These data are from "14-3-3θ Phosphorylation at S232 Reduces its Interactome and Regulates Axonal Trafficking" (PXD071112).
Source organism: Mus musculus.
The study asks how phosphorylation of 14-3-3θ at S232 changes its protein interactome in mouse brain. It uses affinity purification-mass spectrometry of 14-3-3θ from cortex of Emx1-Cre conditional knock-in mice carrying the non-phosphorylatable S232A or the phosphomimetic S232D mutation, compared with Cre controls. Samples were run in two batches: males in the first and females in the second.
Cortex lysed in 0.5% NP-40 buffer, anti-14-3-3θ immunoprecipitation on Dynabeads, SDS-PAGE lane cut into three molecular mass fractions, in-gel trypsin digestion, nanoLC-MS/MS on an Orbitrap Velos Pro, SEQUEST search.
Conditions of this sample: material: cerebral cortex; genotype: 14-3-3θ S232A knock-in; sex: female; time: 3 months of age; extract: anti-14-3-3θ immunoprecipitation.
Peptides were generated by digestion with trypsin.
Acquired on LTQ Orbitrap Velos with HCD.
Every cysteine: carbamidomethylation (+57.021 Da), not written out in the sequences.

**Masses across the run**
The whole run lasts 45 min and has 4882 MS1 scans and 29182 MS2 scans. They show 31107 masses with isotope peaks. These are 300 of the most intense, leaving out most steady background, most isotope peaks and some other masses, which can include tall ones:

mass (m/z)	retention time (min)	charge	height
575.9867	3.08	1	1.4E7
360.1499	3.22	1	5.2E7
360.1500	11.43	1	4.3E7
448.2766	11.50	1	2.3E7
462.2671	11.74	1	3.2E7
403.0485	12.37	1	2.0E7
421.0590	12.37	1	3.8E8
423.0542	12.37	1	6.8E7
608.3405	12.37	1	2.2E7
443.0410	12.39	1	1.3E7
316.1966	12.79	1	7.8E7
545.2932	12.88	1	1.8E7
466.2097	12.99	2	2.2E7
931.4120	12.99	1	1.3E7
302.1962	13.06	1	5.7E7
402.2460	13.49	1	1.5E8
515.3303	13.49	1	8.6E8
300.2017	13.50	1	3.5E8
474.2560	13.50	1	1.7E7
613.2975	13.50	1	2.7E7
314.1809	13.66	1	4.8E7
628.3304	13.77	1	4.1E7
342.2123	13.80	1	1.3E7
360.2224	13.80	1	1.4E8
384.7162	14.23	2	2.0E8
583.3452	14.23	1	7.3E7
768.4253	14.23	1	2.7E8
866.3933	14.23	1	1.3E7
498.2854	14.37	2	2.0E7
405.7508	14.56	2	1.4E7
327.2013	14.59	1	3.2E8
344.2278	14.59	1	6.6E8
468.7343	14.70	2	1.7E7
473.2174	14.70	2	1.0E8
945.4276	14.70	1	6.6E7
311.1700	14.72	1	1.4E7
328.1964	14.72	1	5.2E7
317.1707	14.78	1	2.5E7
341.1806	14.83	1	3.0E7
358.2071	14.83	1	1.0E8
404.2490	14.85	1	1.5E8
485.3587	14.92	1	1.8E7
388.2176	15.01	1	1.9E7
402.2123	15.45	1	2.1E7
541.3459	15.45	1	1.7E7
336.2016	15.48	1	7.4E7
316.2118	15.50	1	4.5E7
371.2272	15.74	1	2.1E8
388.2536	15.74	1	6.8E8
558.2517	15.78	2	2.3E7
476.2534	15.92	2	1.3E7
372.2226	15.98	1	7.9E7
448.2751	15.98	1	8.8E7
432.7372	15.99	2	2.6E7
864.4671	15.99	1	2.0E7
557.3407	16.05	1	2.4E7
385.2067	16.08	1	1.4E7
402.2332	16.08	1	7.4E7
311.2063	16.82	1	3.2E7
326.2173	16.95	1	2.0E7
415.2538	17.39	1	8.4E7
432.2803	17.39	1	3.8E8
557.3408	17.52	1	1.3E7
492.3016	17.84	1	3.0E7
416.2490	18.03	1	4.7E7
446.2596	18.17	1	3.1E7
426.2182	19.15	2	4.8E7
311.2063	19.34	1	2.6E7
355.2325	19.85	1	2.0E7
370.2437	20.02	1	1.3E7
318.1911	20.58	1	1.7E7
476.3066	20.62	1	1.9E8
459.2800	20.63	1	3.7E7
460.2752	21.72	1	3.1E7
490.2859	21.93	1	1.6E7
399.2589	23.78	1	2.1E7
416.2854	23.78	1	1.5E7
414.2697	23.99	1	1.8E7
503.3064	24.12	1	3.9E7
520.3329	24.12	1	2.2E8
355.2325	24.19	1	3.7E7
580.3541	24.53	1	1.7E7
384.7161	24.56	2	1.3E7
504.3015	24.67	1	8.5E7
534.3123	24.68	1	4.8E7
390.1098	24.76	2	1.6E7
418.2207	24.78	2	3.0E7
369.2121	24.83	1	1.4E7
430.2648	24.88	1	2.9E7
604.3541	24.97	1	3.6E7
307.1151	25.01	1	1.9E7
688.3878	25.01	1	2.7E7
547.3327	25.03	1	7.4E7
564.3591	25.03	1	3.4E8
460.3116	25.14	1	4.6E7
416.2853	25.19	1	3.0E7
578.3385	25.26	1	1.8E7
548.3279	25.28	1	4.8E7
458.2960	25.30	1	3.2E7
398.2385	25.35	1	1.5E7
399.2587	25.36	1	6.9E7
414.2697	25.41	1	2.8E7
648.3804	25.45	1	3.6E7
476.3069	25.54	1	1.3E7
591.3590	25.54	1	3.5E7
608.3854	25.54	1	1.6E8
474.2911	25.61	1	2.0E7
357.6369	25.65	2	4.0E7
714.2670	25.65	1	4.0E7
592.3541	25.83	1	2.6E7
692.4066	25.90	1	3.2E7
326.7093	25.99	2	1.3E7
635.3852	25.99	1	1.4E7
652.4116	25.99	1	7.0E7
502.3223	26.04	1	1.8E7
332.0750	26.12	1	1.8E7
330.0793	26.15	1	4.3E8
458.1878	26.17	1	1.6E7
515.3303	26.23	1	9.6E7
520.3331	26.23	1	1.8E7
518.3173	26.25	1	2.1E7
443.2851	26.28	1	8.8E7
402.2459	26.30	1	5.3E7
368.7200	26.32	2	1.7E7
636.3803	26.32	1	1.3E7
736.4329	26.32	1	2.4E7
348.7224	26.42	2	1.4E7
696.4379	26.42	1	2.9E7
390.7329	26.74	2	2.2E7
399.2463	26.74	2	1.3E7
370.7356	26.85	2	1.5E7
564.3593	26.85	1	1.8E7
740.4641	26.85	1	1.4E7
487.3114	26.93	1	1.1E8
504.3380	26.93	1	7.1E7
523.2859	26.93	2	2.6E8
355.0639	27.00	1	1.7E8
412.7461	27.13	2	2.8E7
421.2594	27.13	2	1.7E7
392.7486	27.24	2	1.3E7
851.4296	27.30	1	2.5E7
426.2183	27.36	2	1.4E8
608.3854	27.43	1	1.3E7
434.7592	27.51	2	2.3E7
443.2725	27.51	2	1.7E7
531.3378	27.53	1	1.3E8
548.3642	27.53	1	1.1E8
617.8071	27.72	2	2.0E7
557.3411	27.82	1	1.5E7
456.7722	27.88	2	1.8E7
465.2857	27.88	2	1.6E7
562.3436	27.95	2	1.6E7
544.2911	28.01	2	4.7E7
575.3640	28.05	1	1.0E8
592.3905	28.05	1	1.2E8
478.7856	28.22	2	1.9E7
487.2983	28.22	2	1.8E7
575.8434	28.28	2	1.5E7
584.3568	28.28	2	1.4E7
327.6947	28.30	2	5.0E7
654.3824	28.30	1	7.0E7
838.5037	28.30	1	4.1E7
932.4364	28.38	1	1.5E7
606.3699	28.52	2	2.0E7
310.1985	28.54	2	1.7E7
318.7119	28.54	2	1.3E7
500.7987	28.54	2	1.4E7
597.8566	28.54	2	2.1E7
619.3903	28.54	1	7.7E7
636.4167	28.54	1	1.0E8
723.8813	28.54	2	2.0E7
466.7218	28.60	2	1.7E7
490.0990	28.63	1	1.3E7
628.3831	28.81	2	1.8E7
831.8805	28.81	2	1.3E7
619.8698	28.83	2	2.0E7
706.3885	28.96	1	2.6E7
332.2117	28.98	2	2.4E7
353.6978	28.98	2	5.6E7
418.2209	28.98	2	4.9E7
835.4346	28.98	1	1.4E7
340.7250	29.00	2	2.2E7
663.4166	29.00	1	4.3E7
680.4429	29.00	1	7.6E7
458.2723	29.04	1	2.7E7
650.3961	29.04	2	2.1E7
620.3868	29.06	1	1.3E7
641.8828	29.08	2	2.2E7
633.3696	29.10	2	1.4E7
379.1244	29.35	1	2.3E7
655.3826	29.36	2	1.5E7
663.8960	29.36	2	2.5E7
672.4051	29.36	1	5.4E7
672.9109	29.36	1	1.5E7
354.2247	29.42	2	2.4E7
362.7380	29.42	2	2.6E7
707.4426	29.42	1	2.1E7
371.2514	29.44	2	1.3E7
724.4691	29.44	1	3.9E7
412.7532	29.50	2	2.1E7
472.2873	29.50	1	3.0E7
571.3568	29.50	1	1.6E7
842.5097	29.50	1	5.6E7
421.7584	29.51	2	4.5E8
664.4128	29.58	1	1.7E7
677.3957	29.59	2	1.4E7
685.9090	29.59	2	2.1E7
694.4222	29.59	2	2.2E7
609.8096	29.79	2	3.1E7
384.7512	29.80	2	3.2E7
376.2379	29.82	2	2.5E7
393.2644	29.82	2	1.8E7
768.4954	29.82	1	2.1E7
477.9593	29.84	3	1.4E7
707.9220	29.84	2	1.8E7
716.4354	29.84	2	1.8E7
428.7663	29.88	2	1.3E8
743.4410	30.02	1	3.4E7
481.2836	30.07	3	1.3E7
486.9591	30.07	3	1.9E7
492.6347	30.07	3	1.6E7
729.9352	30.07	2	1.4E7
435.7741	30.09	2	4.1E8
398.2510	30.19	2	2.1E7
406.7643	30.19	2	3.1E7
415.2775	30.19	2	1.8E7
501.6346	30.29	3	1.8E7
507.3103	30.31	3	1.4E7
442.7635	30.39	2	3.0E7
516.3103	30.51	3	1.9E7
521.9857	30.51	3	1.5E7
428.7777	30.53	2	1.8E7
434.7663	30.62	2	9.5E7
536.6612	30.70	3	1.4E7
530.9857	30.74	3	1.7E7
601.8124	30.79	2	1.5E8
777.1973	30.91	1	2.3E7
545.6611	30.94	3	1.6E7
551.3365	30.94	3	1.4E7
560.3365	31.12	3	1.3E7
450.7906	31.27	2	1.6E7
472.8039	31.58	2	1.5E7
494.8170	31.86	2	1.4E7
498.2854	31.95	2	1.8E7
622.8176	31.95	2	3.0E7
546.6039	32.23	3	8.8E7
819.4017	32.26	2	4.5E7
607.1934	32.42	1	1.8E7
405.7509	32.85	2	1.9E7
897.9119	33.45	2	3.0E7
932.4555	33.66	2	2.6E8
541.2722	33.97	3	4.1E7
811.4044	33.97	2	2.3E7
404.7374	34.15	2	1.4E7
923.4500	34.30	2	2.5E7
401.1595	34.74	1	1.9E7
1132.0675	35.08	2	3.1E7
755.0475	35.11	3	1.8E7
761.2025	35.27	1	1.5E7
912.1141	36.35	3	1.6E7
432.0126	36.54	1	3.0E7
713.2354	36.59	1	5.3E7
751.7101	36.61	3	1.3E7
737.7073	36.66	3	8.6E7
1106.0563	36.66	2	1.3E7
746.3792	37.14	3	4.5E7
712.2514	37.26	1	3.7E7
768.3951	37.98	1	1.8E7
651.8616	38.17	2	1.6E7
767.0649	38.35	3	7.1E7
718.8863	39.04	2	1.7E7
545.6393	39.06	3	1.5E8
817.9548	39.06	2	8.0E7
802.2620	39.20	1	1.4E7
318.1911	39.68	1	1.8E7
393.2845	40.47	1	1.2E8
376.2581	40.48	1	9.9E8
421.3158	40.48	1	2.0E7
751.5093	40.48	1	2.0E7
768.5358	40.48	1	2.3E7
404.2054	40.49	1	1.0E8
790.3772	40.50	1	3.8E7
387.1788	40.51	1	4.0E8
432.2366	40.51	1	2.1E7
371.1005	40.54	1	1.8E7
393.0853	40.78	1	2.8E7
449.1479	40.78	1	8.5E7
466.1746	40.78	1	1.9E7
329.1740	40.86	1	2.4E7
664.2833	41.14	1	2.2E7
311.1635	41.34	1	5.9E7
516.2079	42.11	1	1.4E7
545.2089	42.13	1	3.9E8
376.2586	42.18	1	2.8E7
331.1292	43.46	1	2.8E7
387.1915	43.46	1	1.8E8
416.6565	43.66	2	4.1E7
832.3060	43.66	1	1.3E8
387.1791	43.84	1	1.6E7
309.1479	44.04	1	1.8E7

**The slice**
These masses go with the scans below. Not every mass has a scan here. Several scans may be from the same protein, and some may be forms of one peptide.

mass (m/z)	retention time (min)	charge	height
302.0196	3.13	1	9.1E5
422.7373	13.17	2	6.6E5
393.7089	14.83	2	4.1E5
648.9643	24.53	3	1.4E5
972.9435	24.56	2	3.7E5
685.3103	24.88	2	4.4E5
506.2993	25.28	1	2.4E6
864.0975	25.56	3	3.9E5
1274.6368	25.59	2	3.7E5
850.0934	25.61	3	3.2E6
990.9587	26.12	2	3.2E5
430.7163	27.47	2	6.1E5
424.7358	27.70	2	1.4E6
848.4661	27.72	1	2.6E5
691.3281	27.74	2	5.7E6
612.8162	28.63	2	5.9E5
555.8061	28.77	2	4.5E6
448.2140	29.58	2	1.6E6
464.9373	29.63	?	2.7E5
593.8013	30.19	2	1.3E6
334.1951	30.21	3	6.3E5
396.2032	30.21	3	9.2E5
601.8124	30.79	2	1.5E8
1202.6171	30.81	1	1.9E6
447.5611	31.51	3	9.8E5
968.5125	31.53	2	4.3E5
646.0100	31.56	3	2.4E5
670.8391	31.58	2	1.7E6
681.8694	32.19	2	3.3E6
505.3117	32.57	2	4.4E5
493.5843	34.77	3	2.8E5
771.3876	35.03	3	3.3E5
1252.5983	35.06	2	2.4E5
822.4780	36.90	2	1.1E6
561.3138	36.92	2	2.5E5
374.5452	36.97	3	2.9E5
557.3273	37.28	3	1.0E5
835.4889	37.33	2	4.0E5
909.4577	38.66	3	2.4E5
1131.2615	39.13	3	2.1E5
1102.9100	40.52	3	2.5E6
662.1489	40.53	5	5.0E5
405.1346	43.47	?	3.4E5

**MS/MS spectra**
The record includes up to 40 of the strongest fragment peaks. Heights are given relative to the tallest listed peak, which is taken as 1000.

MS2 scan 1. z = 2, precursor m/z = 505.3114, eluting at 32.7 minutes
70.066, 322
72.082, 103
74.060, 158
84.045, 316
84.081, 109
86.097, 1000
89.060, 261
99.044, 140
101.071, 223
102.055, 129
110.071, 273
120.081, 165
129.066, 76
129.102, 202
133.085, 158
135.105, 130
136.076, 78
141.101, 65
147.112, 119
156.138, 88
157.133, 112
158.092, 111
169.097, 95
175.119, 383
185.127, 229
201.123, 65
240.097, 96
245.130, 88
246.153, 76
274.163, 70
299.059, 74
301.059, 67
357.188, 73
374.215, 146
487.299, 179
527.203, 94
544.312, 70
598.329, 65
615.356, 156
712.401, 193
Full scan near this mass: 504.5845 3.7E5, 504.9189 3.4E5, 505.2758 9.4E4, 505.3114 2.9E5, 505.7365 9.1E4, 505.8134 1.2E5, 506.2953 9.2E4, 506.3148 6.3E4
Leading candidate: LALPALQQR
Est. probability: 0.99
Alternatives: none found
Annotated peaks:
86.10 → L/I immonium
175.12 → y1
70.07 → P immonium
84.05 → Q-NH3 immonium
185.13 → b2
101.07 → Q immonium
712.40 → y6
615.36 → y5
157.13 → a2
158.09 → y1-NH3
169.10 → int(PA)
544.31 → y4
141.10 → int(PA-CO)
598.33 → y5-NH3

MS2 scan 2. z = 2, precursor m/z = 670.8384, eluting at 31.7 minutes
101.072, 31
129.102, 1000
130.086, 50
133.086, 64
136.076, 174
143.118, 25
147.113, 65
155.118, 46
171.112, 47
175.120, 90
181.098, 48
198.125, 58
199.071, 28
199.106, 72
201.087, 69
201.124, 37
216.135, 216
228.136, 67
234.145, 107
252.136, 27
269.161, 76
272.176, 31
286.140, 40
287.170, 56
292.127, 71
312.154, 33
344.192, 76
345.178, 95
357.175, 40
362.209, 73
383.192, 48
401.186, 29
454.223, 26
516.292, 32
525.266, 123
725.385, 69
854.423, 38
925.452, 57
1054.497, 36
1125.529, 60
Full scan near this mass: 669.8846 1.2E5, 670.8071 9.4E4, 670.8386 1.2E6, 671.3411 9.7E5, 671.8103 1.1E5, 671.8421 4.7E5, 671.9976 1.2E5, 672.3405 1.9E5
Leading candidate: SKAEAESLYQSK
Est. probability: 0.99
Alternatives: none found
Annotated peaks:
129.10 → y1-H2O
216.14 → b2
136.08 → Y immonium
525.27 → y4
234.15 → y2
345.18 → y3-NH3
269.16 → b3-H2O
344.19 → y3-H2O
362.21 → y3
199.11 → b2-NH3
292.13 → int(YQ)
725.39 → y6
201.09 → int(AE)
147.11 → y1
1125.53 → y10
198.13 → b2-H2O
925.45 → y8
287.17 → b3
130.09 → y1-NH3
854.42 → y7
201.12 → int(SL)
1054.50 → y9
101.07 → Q immonium
454.22 → y8-H2O++

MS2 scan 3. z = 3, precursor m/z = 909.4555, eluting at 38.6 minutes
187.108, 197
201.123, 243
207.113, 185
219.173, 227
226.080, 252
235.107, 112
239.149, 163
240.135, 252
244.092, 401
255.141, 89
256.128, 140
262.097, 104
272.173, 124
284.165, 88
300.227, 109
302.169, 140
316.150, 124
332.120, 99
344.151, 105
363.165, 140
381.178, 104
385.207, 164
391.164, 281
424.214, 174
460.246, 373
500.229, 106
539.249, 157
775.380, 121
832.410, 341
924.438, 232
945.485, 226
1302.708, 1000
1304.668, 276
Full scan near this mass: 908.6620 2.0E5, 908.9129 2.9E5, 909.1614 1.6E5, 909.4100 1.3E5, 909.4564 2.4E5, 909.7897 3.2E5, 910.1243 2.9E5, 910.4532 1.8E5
Leading candidate: SSSFISSIDDEQKPLFLGTVDSTPR
Est. probability: 0.90
Alternatives: none found
Annotated peaks:
1302.71 → y12
244.09 → b3-H2O
460.25 → y4
832.41 → y8
391.16 → b4-H2O
201.12 → int(IS)
924.44 → b9
945.49 → y9
207.11 → int(SF-CO)
316.15 → int(SID)
272.17 → y2
775.38 → y7
235.11 → int(SF)
262.10 → b3
255.14 → y2-NH3

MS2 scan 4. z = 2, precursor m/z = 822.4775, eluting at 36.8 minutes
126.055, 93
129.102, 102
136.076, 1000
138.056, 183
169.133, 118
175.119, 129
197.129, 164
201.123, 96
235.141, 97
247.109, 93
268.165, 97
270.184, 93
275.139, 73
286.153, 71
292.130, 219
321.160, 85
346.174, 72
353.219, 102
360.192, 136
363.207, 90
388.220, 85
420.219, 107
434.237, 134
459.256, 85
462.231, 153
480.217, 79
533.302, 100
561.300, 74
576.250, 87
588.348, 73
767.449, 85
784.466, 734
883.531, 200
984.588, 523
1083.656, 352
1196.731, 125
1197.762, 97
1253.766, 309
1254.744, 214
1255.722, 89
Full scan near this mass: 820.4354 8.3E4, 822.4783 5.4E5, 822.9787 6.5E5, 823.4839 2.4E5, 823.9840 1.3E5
Leading candidate: AGYVGLVTVPVATLAGR
Est. probability: 0.99
Alternatives: none found
Annotated peaks:
136.08 → Y immonium
784.47 → y8
984.59 → y10
1083.66 → y11
1253.77 → y13
292.13 → b3
883.53 → y9
197.13 → int(VP)
175.12 → y1
1196.73 → y12
169.13 → int(VP-CO)
268.17 → int(PVA)
201.12 → int(VT)
270.18 → int(VGL)
767.45 → y8-NH3
561.30 → b6
588.35 → y6
286.15 → y3-NH3

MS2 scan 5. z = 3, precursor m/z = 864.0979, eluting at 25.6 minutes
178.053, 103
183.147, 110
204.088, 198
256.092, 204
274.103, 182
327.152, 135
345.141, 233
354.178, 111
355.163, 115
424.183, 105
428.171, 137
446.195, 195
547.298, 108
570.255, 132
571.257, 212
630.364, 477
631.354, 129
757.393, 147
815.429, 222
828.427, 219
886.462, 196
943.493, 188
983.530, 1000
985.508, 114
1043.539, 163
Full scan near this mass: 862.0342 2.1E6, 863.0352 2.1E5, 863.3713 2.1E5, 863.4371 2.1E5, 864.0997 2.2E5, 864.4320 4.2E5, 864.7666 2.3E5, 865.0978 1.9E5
Leading candidate: [Acetyl]-SSGATPVSGPPPPSASSTPAGQPTAVSR
Est. probability: 0.40
Alternatives: another sequence or form 0.60
Annotated peaks:
983.53 → y10
630.36 → y6
345.14 → b4
815.43 → y8
256.09 → b3-H2O
886.46 → y9
446.20 → b5
274.10 → b3
757.39 → y16++
428.17 → b5-H2O
354.18 → int(PAGQ)

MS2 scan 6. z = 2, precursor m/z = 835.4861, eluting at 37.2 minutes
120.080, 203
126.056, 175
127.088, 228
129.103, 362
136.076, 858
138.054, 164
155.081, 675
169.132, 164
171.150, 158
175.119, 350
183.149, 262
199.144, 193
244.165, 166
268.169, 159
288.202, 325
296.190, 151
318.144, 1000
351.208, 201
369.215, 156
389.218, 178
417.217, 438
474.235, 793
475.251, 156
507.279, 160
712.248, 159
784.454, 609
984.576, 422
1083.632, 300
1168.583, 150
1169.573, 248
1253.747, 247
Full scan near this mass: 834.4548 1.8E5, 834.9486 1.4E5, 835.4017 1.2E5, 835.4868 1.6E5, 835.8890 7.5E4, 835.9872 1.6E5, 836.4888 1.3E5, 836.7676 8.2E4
Against scan 4, this peptide measures about 26.02 Da heavier. The peaks in common include scan 4's y1, y8, y10, y11 and y13. Moved by the same mass: that scan's b3 to 318.14.
Leading candidate: [Delta:H(2)C(2)]-AGYVGLVTVPVATLAGR
Est. probability: 0.90
Alternatives: none found
Annotated peaks:
318.14 → b3
136.08 → Y immonium
474.24 → b5
155.08 → b2
784.45 → y8
417.22 → b4
984.58 → y10
175.12 → y1
1083.63 → y11
1253.75 → y13
127.09 → a2
389.22 → a4
369.22 → int(PVAT)

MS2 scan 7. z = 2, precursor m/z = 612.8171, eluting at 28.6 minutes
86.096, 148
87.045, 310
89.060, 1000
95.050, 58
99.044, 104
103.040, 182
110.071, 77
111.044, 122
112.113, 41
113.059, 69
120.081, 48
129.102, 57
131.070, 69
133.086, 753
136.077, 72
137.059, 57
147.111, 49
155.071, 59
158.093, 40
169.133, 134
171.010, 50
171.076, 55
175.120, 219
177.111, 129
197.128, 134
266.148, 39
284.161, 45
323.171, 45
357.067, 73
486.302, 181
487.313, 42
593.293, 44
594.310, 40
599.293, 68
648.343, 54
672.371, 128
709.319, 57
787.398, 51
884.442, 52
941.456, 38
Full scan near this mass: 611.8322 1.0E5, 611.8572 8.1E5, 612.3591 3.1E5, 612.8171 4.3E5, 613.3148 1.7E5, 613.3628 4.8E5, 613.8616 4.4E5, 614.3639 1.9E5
Leading candidate: [Delta:H(2)C(2)]-LGSGPDGEPTIR
Est. probability: 0.85
Alternatives: another sequence or form 0.15
Annotated peaks:
175.12 → y1
486.30 → y4
86.10 → L/I immonium
197.13 → b2
169.13 → a2
672.37 → y6
884.44 → y8
787.40 → y7
284.16 → b3
323.17 → b4-H2O
112.11 → a1
158.09 → y1-NH3
266.15 → b3-H2O
941.46 → y9

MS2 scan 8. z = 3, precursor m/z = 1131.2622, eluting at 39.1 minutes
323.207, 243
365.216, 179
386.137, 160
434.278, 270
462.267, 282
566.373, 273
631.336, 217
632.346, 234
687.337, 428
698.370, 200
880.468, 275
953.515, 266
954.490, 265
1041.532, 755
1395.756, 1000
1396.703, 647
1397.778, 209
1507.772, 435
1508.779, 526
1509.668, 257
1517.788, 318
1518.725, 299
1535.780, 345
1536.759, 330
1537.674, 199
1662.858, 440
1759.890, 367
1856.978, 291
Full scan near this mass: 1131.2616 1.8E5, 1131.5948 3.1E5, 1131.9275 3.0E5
Leading candidate: RLNNLSPASHLASSSPPPGLPSGLPSGLPSGSPSR
Est. probability: 0.60
Alternatives: another sequence or form 0.40
Annotated peaks:
1041.53 → y11
1508.78 → y16
1662.86 → y18
687.34 → y7
1535.78 → b15
1517.79 → b15-H2O
1856.98 → y20
462.27 → int(PPPGL)
880.47 → y19++
953.52 → b9
698.37 → y15++
365.22 → int(PPGL)

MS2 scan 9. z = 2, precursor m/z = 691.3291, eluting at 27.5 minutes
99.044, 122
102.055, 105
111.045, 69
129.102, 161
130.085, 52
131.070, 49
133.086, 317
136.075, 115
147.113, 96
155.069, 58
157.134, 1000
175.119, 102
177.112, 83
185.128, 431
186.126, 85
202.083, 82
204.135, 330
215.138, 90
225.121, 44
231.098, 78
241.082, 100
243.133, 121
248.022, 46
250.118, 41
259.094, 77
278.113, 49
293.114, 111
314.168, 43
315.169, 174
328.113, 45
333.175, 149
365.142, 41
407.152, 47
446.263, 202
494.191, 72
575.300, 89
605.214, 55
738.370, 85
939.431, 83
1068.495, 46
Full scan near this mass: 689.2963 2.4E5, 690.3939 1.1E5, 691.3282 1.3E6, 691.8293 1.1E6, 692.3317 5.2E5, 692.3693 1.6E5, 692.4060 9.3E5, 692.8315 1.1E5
Leading candidate: ALEESNYELEGK
Est. probability: 0.99
Alternatives: none found
Annotated peaks:
157.13 → a2
185.13 → b2
204.14 → y2
446.26 → y4
315.17 → y3-H2O
129.10 → y1-H2O
333.18 → y3
243.13 → int(LE)
136.08 → Y immonium
293.11 → int(YE)
102.06 → E immonium
241.08 → int(EE-H2O)
147.11 → y1
215.14 → int(LE-CO)
575.30 → y5
738.37 → y6
939.43 → y8
202.08 → int(SN)
231.10 → int(EE-CO)
259.09 → int(EE)
494.19 → int(ESNY)
130.09 → y1-NH3
278.11 → int(NY)
1068.50 → y9
225.12 → int(LE-H2O)
314.17 → b3
250.12 → int(NY-CO)

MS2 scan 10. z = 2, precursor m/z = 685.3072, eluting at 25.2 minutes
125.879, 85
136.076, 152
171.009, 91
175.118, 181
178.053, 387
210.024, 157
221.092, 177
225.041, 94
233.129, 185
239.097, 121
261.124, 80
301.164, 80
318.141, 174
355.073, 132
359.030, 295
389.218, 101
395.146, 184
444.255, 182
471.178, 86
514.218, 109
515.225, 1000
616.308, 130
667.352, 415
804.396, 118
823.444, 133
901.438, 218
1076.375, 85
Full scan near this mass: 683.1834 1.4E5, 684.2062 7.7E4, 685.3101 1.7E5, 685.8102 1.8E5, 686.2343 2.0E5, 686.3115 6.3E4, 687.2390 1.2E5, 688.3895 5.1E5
Leading candidate: GYM[Oxidation]TPTSPAGSER
Est. probability: 0.90
Alternatives: none found
Annotated peaks:
901.44 → y9
175.12 → y1
221.09 → b2
136.08 → Y immonium
616.31 → y6
804.40 → y8

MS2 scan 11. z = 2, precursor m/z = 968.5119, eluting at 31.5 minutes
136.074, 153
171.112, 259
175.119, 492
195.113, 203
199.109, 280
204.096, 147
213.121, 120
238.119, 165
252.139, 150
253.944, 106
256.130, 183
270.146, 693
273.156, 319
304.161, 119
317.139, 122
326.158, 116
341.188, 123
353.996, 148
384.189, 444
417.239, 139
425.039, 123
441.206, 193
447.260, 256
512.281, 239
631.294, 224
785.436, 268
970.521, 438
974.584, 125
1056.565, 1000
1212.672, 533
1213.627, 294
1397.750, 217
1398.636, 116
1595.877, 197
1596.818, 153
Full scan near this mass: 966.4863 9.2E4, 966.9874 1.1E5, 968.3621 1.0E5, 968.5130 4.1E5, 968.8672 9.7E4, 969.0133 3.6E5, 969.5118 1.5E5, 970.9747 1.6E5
Leading candidate: [Acetyl]-LGGAPTGQGVSPSPSAILER
Est. probability: 0.85
Alternatives: another sequence or form 0.15
Annotated peaks:
1056.57 → y10
270.15 → b3
1212.67 → y12
175.12 → y1
384.19 → int(PTGQ)
199.11 → int(PT)
785.44 → y7
171.11 → int(PT-CO)
1397.75 → y14
195.11 → b2-H2O
441.21 → int(PTGQG)
256.13 → int(PTG)
238.12 → int(PTG-H2O)
252.14 → b3-H2O
417.24 → y3
341.19 → b4
213.12 → b2
304.16 → y2

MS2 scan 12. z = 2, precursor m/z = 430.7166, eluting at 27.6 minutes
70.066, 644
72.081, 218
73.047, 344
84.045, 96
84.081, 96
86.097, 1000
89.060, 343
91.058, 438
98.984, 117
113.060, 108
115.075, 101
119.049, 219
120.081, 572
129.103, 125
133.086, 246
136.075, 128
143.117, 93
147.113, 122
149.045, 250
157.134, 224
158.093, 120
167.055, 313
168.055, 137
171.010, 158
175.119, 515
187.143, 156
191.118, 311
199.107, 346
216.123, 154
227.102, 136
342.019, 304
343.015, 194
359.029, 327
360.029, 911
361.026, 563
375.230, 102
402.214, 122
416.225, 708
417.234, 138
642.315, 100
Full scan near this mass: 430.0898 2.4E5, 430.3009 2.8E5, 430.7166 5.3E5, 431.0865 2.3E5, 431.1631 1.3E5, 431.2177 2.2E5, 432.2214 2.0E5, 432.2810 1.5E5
Leading candidate: AFPEPGSR
Est. probability: 0.90
Alternatives: none found
Annotated peaks:
416.23 → y4
70.07 → P immonium
120.08 → F immonium
175.12 → y1
191.12 → a2
158.09 → y1-NH3
642.32 → y6
84.05 → E-H2O immonium

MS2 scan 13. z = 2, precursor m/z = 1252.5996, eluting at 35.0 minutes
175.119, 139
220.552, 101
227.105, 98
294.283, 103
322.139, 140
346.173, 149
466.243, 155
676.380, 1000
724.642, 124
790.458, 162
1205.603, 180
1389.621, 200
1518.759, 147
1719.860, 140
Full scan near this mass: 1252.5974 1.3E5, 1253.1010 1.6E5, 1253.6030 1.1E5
Leading candidate: LSYASAESLETM[Oxidation]SEAELPLGFSR
Est. probability: 0.60
Alternatives: another sequence or form 0.40
Annotated peaks:
676.38 → y6
1205.60 → y11
466.24 → y4
346.17 → b3-H2O
322.14 → int(SYA)
175.12 → y1

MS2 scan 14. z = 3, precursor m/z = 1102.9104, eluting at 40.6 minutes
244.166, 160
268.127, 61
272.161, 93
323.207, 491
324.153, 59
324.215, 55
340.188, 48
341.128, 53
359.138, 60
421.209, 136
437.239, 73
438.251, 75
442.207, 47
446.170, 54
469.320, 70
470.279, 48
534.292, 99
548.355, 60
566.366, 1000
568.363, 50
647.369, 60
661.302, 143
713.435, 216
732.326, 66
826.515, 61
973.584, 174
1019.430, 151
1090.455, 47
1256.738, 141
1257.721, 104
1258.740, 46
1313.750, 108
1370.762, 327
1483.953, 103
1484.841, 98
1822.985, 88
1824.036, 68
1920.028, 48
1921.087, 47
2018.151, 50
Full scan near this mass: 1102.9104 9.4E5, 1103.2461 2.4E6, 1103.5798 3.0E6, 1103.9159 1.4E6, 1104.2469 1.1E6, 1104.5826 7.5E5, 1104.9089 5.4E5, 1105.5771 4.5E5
Leading candidate: TVAPSTCSKPTCPPPELLGGPSVFIFPPKPK
Est. probability: 0.90
Alternatives: none found
Annotated peaks:
566.37 → y5
323.21 → int(PPK)
1370.76 → y13
713.44 → y6
973.58 → y8
244.17 → y2
1256.74 → y11
421.21 → int(PPPE)
1313.75 → y12
534.29 → int(PPPEL)
272.16 → b3
437.24 → int(PPEL)
469.32 → y4
826.52 → y7
359.14 → int(PTC)
324.15 → int(PPE)
446.17 → int(PSTC)
341.13 → int(PTC-H2O)
340.19 → int(PEL)
470.28 → int(FPPK)

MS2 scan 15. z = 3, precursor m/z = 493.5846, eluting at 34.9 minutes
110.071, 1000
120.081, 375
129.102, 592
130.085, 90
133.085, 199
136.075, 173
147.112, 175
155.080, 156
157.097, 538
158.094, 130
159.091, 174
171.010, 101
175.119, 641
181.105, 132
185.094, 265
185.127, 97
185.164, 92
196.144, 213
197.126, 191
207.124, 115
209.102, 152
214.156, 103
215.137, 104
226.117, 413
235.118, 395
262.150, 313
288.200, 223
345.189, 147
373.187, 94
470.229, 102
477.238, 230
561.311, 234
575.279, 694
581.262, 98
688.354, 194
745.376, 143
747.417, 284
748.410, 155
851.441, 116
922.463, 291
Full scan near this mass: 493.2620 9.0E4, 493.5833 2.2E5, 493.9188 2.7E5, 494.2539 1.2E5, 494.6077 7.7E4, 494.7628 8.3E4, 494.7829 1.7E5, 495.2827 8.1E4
Leading candidate: PSPGAFPHLPSESR
Est. probability: 0.80
Alternatives: another sequence or form 0.20
Annotated peaks:
110.07 → H immonium
575.28 → y5
175.12 → y1
157.10 → a2
226.12 → int(PGA)
235.12 → int(PH)
120.08 → F immonium
262.15 → y2
922.46 → y8
185.09 → b2
688.35 → y6
155.08 → int(PG)
158.09 → y1-NH3
207.12 → int(PH-CO)
373.19 → y3-H2O

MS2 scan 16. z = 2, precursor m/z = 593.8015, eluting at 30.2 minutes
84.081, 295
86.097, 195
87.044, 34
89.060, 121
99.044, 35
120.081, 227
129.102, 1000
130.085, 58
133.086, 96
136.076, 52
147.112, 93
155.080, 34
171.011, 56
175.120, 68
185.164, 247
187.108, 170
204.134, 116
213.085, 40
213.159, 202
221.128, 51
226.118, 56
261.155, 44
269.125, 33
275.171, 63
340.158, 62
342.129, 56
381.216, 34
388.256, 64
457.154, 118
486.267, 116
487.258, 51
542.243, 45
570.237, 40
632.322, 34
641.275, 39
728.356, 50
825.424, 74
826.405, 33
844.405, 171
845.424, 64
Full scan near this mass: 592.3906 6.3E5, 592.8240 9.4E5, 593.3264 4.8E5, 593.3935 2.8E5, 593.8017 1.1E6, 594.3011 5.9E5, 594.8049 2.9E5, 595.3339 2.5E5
Leading candidate: DVKPDEDLAGK
Est. probability: 0.99
Alternatives: none found
Annotated peaks:
129.10 → y1-H2O
84.08 → K-NH3 immonium
86.10 → L/I immonium
844.41 → y8
187.11 → a2
457.15 → int(PDED)
204.13 → y2
147.11 → y1
388.26 → y4
275.17 → y3
130.09 → y1-NH3
342.13 → int(PDE)
570.24 → int(PDEDL)
641.28 → int(PDEDLA)
632.32 → y6

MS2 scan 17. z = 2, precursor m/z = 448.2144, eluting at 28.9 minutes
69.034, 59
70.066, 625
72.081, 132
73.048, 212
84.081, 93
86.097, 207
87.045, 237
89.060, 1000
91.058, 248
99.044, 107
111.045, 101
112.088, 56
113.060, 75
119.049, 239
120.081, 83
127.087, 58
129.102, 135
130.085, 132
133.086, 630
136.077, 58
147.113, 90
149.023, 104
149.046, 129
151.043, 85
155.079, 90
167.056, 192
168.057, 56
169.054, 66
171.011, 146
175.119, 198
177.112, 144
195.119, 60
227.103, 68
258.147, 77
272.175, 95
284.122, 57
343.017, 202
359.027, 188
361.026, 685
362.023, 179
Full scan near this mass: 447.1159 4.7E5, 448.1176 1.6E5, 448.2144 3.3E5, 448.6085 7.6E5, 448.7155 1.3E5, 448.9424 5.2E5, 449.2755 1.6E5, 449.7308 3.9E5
Leading candidate: KEEQM[Oxidation]SK
Est. probability: 0.85
Alternatives: another sequence or form 0.15
Annotated peaks:
129.10 → y1-H2O
130.09 → y1-NH3
84.08 → K-NH3 immonium
147.11 → y1
258.15 → b2

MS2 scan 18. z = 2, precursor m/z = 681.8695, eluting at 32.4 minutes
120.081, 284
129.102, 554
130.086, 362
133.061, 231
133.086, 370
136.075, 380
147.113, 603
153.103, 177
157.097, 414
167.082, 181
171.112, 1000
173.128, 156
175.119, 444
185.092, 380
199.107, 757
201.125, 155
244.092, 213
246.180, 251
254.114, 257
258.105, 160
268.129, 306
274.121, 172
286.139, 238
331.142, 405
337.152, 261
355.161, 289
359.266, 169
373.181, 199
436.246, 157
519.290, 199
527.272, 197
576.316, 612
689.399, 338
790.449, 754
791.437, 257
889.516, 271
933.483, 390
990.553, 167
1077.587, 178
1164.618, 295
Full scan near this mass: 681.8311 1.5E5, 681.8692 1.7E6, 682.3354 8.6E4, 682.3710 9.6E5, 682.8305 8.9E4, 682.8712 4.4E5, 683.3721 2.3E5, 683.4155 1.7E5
Leading candidate: TPSSTVTLGCLVK
Est. probability: 0.99
Alternatives: none found
Annotated peaks:
171.11 → a2
199.11 → b2
790.45 → y7
576.32 → y5
147.11 → y1
129.10 → y1-H2O
157.10 → int(PS-CO)
331.14 → int(LGC)
185.09 → int(PS)
130.09 → y1-NH3
689.40 → y6
268.13 → b3-H2O
1164.62 → y11
355.16 → b4-H2O
889.52 → y8
246.18 → y2
286.14 → b3
519.29 → y4
167.08 → int(PS-H2O)
1077.59 → y10
274.12 → int(CL)
359.27 → y3
990.55 → y9
173.13 → int(TV-CO)
201.13 → int(TV)

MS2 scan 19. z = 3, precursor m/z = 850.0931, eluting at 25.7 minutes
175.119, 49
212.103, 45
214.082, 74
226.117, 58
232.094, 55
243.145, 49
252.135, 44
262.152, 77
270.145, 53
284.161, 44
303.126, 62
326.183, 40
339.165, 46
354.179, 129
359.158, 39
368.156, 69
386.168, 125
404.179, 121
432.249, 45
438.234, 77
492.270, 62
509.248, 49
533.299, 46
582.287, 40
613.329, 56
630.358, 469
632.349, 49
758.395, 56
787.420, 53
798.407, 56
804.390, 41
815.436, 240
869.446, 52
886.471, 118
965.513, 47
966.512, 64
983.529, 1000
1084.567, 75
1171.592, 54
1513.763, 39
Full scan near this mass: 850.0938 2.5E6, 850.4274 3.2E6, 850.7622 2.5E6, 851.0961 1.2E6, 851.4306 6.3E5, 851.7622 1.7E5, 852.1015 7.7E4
Leading candidate: SSGATPVSGPPPPSASSTPAGQPTAVSR
Est. probability: 0.99
Alternatives: none found
Annotated peaks:
983.53 → y10
630.36 → y6
815.44 → y8
354.18 → int(PAGQ)
386.17 → b5-H2O
404.18 → b5
886.47 → y9
262.15 → y2
438.23 → int(PVSGP)
1084.57 → y11
214.08 → b3-H2O
966.51 → y10-NH3
303.13 → b4
492.27 → y10++
226.12 → int(QP)
613.33 → y6-NH3
798.41 → y8-NH3
232.09 → b3
270.15 → int(ATP)
869.45 → y9-NH3
175.12 → y1
965.51 → y10-H2O
533.30 → y5
339.17 → int(SGPP)
252.14 → int(GPP)
284.16 → int(PVS)
582.29 → b7-H2O
1513.76 → y16

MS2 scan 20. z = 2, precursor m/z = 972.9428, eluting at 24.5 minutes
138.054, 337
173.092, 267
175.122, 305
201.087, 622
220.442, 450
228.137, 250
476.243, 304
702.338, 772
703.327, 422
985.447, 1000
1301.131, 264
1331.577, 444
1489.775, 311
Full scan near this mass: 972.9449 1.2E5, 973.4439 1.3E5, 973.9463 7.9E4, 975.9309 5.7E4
Leading candidate: EAVQGEGTSTPGEPEATER
Est. probability: 0.90
Alternatives: none found
Annotated peaks:
985.45 → y9
702.34 → y6
201.09 → b2
1331.58 → y13
175.12 → y1
476.24 → y4
173.09 → a2

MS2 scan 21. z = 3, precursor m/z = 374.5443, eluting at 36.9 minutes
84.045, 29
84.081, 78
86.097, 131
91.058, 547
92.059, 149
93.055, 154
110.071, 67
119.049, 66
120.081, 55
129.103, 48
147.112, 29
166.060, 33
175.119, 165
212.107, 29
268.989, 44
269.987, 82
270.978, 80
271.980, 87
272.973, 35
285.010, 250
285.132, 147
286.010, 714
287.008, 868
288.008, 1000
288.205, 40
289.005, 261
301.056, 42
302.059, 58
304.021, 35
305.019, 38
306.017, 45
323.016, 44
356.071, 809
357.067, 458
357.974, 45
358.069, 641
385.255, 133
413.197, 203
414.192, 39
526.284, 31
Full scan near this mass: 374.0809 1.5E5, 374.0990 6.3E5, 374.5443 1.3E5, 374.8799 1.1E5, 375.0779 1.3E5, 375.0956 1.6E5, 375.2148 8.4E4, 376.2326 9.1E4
Leading candidate: FHQIPNPLR
Est. probability: 0.90
Alternatives: none found
Annotated peaks:
413.20 → b3
175.12 → y1
285.13 → b2
385.26 → y3
86.10 → L/I immonium
110.07 → H immonium
120.08 → F immonium
288.21 → y2
526.28 → b4
84.05 → Q-NH3 immonium

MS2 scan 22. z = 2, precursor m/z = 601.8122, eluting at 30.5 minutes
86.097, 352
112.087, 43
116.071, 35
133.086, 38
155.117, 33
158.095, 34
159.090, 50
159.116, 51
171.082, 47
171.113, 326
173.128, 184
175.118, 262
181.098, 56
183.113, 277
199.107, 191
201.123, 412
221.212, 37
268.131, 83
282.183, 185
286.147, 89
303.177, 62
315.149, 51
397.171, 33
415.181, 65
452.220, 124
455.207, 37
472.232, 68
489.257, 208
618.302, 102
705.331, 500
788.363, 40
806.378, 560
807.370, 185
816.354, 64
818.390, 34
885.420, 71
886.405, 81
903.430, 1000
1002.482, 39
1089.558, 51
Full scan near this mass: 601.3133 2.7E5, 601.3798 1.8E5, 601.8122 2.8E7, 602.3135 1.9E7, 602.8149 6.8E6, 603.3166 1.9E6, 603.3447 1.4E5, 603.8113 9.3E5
Leading candidate: LSVPTSEWQR
Est. probability: 0.99
Alternatives: none found
Annotated peaks:
903.43 → y7
806.38 → y6
705.33 → y5
201.12 → b2
86.10 → L/I immonium
171.11 → int(PT-CO)
183.11 → b2-H2O
175.12 → y1
489.26 → y3
199.11 → int(PT)
282.18 → b3-H2O
173.13 → a2
452.22 → y7++
618.30 → y4
286.15 → y2-NH3
886.41 → y7-NH3
885.42 → y7-H2O
472.23 → y3-NH3
415.18 → int(PTSE)
303.18 → y2
181.10 → int(PT-H2O)
159.09 → W immonium
112.09 → R-NH3 immonium
788.36 → y6-H2O
158.10 → y1-NH3

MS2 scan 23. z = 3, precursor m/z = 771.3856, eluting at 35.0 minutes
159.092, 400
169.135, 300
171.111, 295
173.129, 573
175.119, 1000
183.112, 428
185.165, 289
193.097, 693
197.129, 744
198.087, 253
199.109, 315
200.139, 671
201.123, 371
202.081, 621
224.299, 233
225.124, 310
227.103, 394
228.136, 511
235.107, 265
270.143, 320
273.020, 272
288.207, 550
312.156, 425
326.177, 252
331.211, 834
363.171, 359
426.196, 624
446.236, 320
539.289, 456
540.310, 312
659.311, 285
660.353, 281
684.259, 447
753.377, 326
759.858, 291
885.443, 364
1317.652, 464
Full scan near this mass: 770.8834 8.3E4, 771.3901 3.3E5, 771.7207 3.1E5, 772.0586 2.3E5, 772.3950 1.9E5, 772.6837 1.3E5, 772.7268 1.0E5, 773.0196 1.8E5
Leading candidate: none found

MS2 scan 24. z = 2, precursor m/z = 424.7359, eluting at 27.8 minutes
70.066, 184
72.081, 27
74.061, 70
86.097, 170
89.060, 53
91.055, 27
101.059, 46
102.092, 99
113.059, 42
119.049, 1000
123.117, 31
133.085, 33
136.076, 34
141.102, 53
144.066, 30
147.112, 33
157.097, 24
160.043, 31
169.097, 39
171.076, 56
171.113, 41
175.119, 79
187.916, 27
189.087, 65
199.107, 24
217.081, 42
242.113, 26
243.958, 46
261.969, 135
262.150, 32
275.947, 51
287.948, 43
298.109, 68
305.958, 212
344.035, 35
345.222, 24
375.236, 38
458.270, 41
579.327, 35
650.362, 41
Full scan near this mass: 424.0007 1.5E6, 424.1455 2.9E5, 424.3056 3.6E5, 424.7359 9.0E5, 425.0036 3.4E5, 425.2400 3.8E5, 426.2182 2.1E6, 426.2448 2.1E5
Leading candidate: TPAAYIGR
Est. probability: 0.95
Alternatives: none found
Annotated peaks:
70.07 → P immonium
86.10 → L/I immonium
175.12 → y1
74.06 → a1
650.36 → y6
171.11 → a2
579.33 → y5
136.08 → Y immonium
199.11 → b2
345.22 → y3

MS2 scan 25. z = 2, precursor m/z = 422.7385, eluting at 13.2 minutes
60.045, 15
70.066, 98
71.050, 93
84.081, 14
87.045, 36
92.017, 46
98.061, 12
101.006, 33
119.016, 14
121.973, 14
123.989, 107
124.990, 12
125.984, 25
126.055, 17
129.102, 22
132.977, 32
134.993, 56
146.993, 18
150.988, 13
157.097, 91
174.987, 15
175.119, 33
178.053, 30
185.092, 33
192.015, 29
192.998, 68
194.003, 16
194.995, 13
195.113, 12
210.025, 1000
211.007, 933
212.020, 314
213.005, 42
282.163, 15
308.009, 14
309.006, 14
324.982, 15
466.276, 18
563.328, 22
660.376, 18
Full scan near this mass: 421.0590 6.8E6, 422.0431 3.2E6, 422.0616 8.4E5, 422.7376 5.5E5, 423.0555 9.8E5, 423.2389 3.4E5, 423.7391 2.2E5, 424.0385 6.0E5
Leading candidate: SPPPPPPR
Est. probability: 0.90
Alternatives: none found
Annotated peaks:
70.07 → P immonium
157.10 → a2
175.12 → y1
185.09 → b2
563.33 → y5
466.28 → y4
660.38 → y6
60.05 → a1

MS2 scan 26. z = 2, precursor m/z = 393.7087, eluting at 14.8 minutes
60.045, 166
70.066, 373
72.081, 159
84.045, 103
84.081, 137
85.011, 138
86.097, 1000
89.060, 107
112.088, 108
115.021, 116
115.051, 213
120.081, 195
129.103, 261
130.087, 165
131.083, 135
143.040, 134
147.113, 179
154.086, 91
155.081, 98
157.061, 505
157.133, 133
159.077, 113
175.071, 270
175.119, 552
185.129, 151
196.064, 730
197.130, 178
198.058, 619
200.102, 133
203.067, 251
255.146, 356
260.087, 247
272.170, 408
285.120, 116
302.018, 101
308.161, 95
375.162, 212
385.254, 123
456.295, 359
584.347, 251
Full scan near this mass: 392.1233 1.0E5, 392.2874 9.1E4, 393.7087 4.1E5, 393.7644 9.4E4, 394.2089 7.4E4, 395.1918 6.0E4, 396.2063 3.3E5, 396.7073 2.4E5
Leading candidate: SDGAAIPR
Est. probability: 0.99
Alternatives: none found
Annotated peaks:
86.10 → L/I immonium
175.12 → y1
272.17 → y2
70.07 → P immonium
456.30 → y4
255.15 → y2-NH3
175.07 → a2
584.35 → y6
203.07 → b2
260.09 → b3
60.05 → a1
185.13 → int(AI)
200.10 → int(GAA)
157.13 → int(AI-CO)
385.25 → y3
112.09 → R-NH3 immonium

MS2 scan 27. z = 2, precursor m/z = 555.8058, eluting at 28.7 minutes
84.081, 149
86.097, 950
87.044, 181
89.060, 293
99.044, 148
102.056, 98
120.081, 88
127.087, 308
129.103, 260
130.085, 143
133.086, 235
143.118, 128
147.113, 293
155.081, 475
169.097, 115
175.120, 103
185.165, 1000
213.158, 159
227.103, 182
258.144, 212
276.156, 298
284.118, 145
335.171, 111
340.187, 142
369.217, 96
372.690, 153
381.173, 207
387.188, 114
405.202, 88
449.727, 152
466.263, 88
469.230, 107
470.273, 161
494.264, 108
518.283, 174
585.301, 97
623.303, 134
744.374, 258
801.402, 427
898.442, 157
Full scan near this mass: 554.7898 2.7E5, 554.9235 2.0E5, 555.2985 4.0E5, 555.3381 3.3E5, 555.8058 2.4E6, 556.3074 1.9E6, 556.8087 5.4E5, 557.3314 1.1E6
Leading candidate: LVPGPELEEK
Est. probability: 0.99
Alternatives: none found
Annotated peaks:
185.17 → a2
86.10 → L/I immonium
155.08 → int(PG)
801.40 → y7
127.09 → int(PG-CO)
276.16 → y2
147.11 → y1
129.10 → y1-H2O
744.37 → y6
258.14 → y2-H2O
381.17 → int(PGPE)
227.10 → int(PE)
518.28 → y4
213.16 → b2
898.44 → y8
372.69 → y6++
449.73 → y8++
84.08 → K-NH3 immonium
130.09 → y1-NH3
340.19 → int(PEL)
623.30 → int(PGPELE)
387.19 → y3-H2O
494.26 → int(PGPEL)
469.23 → int(PELE)
102.06 → E immonium
405.20 → y3

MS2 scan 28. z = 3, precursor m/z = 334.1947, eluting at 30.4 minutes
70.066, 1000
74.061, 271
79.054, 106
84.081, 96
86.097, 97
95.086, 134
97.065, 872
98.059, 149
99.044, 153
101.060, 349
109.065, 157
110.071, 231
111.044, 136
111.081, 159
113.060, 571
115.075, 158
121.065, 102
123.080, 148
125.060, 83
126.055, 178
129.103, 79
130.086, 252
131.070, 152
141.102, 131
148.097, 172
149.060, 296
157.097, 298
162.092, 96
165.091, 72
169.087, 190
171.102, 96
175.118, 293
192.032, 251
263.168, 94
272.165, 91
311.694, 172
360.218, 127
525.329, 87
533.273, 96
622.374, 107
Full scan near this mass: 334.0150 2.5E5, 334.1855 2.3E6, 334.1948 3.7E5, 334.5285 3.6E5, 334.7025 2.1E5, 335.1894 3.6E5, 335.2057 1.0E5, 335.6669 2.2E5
Leading candidate: SPPPPPPRR
Est. probability: 0.98
Alternatives: none found
Annotated peaks:
70.07 → P immonium
157.10 → a2
175.12 → y1
311.69 → y5++
360.22 → y6++
622.37 → y5
263.17 → y4++
525.33 → y4

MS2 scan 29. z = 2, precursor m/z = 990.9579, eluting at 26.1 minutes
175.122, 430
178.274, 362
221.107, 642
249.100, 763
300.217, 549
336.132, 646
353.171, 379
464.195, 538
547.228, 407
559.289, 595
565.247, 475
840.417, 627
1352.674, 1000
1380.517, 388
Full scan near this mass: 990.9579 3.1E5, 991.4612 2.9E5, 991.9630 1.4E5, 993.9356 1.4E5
Leading candidate: no reliable match

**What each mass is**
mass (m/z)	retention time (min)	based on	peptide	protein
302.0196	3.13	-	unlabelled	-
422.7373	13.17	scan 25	SPPPPPPR	Srcin1 (or a close relative)
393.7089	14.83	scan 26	SDGAAIPR	Srgap3
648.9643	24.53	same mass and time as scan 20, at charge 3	EAVQGEGTSTPGEPEATER	Mast1
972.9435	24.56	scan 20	EAVQGEGTSTPGEPEATER	Mast1
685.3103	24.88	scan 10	GYM[Oxidation]TPTSPAGSER	Bsn
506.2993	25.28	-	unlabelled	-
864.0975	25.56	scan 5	[Acetyl]-SSGATPVSGPPPPSASSTPAGQPTAVSR (only a guess)	Srcin1, if the peptide is right
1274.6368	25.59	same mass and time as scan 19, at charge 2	SSGATPVSGPPPPSASSTPAGQPTAVSR	Srcin1
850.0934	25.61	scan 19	SSGATPVSGPPPPSASSTPAGQPTAVSR	Srcin1
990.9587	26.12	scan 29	unlabelled	-
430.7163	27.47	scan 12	AFPEPGSR	Arhgap23
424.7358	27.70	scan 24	TPAAYIGR	Hap1
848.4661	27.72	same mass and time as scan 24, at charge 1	TPAAYIGR	Hap1
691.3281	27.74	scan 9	ALEESNYELEGK	KRT10 of Homo sapiens (or a close relative), a contaminant
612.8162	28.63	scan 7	[Delta:H(2)C(2)]-LGSGPDGEPTIR	Prkcg
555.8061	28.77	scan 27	LVPGPELEEK	a variant or close relative of Srcin1
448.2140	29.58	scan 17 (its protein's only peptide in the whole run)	KEEQM[Oxidation]SK	Them4 (rests on one peptide)
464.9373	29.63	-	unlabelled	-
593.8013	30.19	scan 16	DVKPDEDLAGK	Srcin1
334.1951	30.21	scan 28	SPPPPPPRR	Srcin1
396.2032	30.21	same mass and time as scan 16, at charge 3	DVKPDEDLAGK	Srcin1
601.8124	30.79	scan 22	LSVPTSEWQR	-
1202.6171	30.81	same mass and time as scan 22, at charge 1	LSVPTSEWQR	-
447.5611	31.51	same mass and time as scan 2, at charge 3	SKAEAESLYQSK	KRT1 of Homo sapiens (or a close relative), a contaminant
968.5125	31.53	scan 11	[Acetyl]-LGGAPTGQGVSPSPSAILER	Srcin1
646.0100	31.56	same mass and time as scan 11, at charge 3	[Acetyl]-LGGAPTGQGVSPSPSAILER	Srcin1
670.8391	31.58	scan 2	SKAEAESLYQSK	KRT1 of Homo sapiens (or a close relative), a contaminant
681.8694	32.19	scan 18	TPSSTVTLGCLVK	-
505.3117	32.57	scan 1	LALPALQQR	Hdac4
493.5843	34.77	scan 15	PSPGAFPHLPSESR (uncertain)	Arhgap23, if the peptide is right
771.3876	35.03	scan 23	unlabelled	-
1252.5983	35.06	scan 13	LSYASAESLETM[Oxidation]SEAELPLGFSR (uncertain)	Srcin1, if the peptide is right
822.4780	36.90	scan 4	AGYVGLVTVPVATLAGR	Syngap1
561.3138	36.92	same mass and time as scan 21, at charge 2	FHQIPNPLR	Kcnh7 (or a close relative)
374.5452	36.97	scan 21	FHQIPNPLR	Kcnh7 (or a close relative)
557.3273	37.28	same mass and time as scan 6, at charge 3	[Delta:H(2)C(2)]-AGYVGLVTVPVATLAGR	Syngap1
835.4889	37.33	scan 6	[Delta:H(2)C(2)]-AGYVGLVTVPVATLAGR	Syngap1
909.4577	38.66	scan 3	SSSFISSIDDEQKPLFLGTVDSTPR	Kcnh7
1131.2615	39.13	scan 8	RLNNLSPASHLASSSPPPGLPSGLPSGLPSGSPSR (uncertain)	Srcin1, if the peptide is right
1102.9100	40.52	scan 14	TVAPSTCSKPTCPPPELLGGPSVFIFPPKPK	-
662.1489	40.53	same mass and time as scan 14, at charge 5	TVAPSTCSKPTCPPPELLGGPSVFIFPPKPK	-
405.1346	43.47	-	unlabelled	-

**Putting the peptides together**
- Scans 3 and 21: 2 peptides of Voltage-gated inwardly rectifying potassium channel KCNH7 (Kcnh7, Q9ER47). These scans cover residues 689-697 and 933-957 of its 1195 residues. 1 of the peptides could also come from a close relative.
- Scans 11, 16, 19, 25, 27 and 28: 6 peptides of SRC kinase signaling inhibitor 1 (Srcin1, Q9QWI6) or of its close relatives. Scans 5, 8 and 13 may belong here too.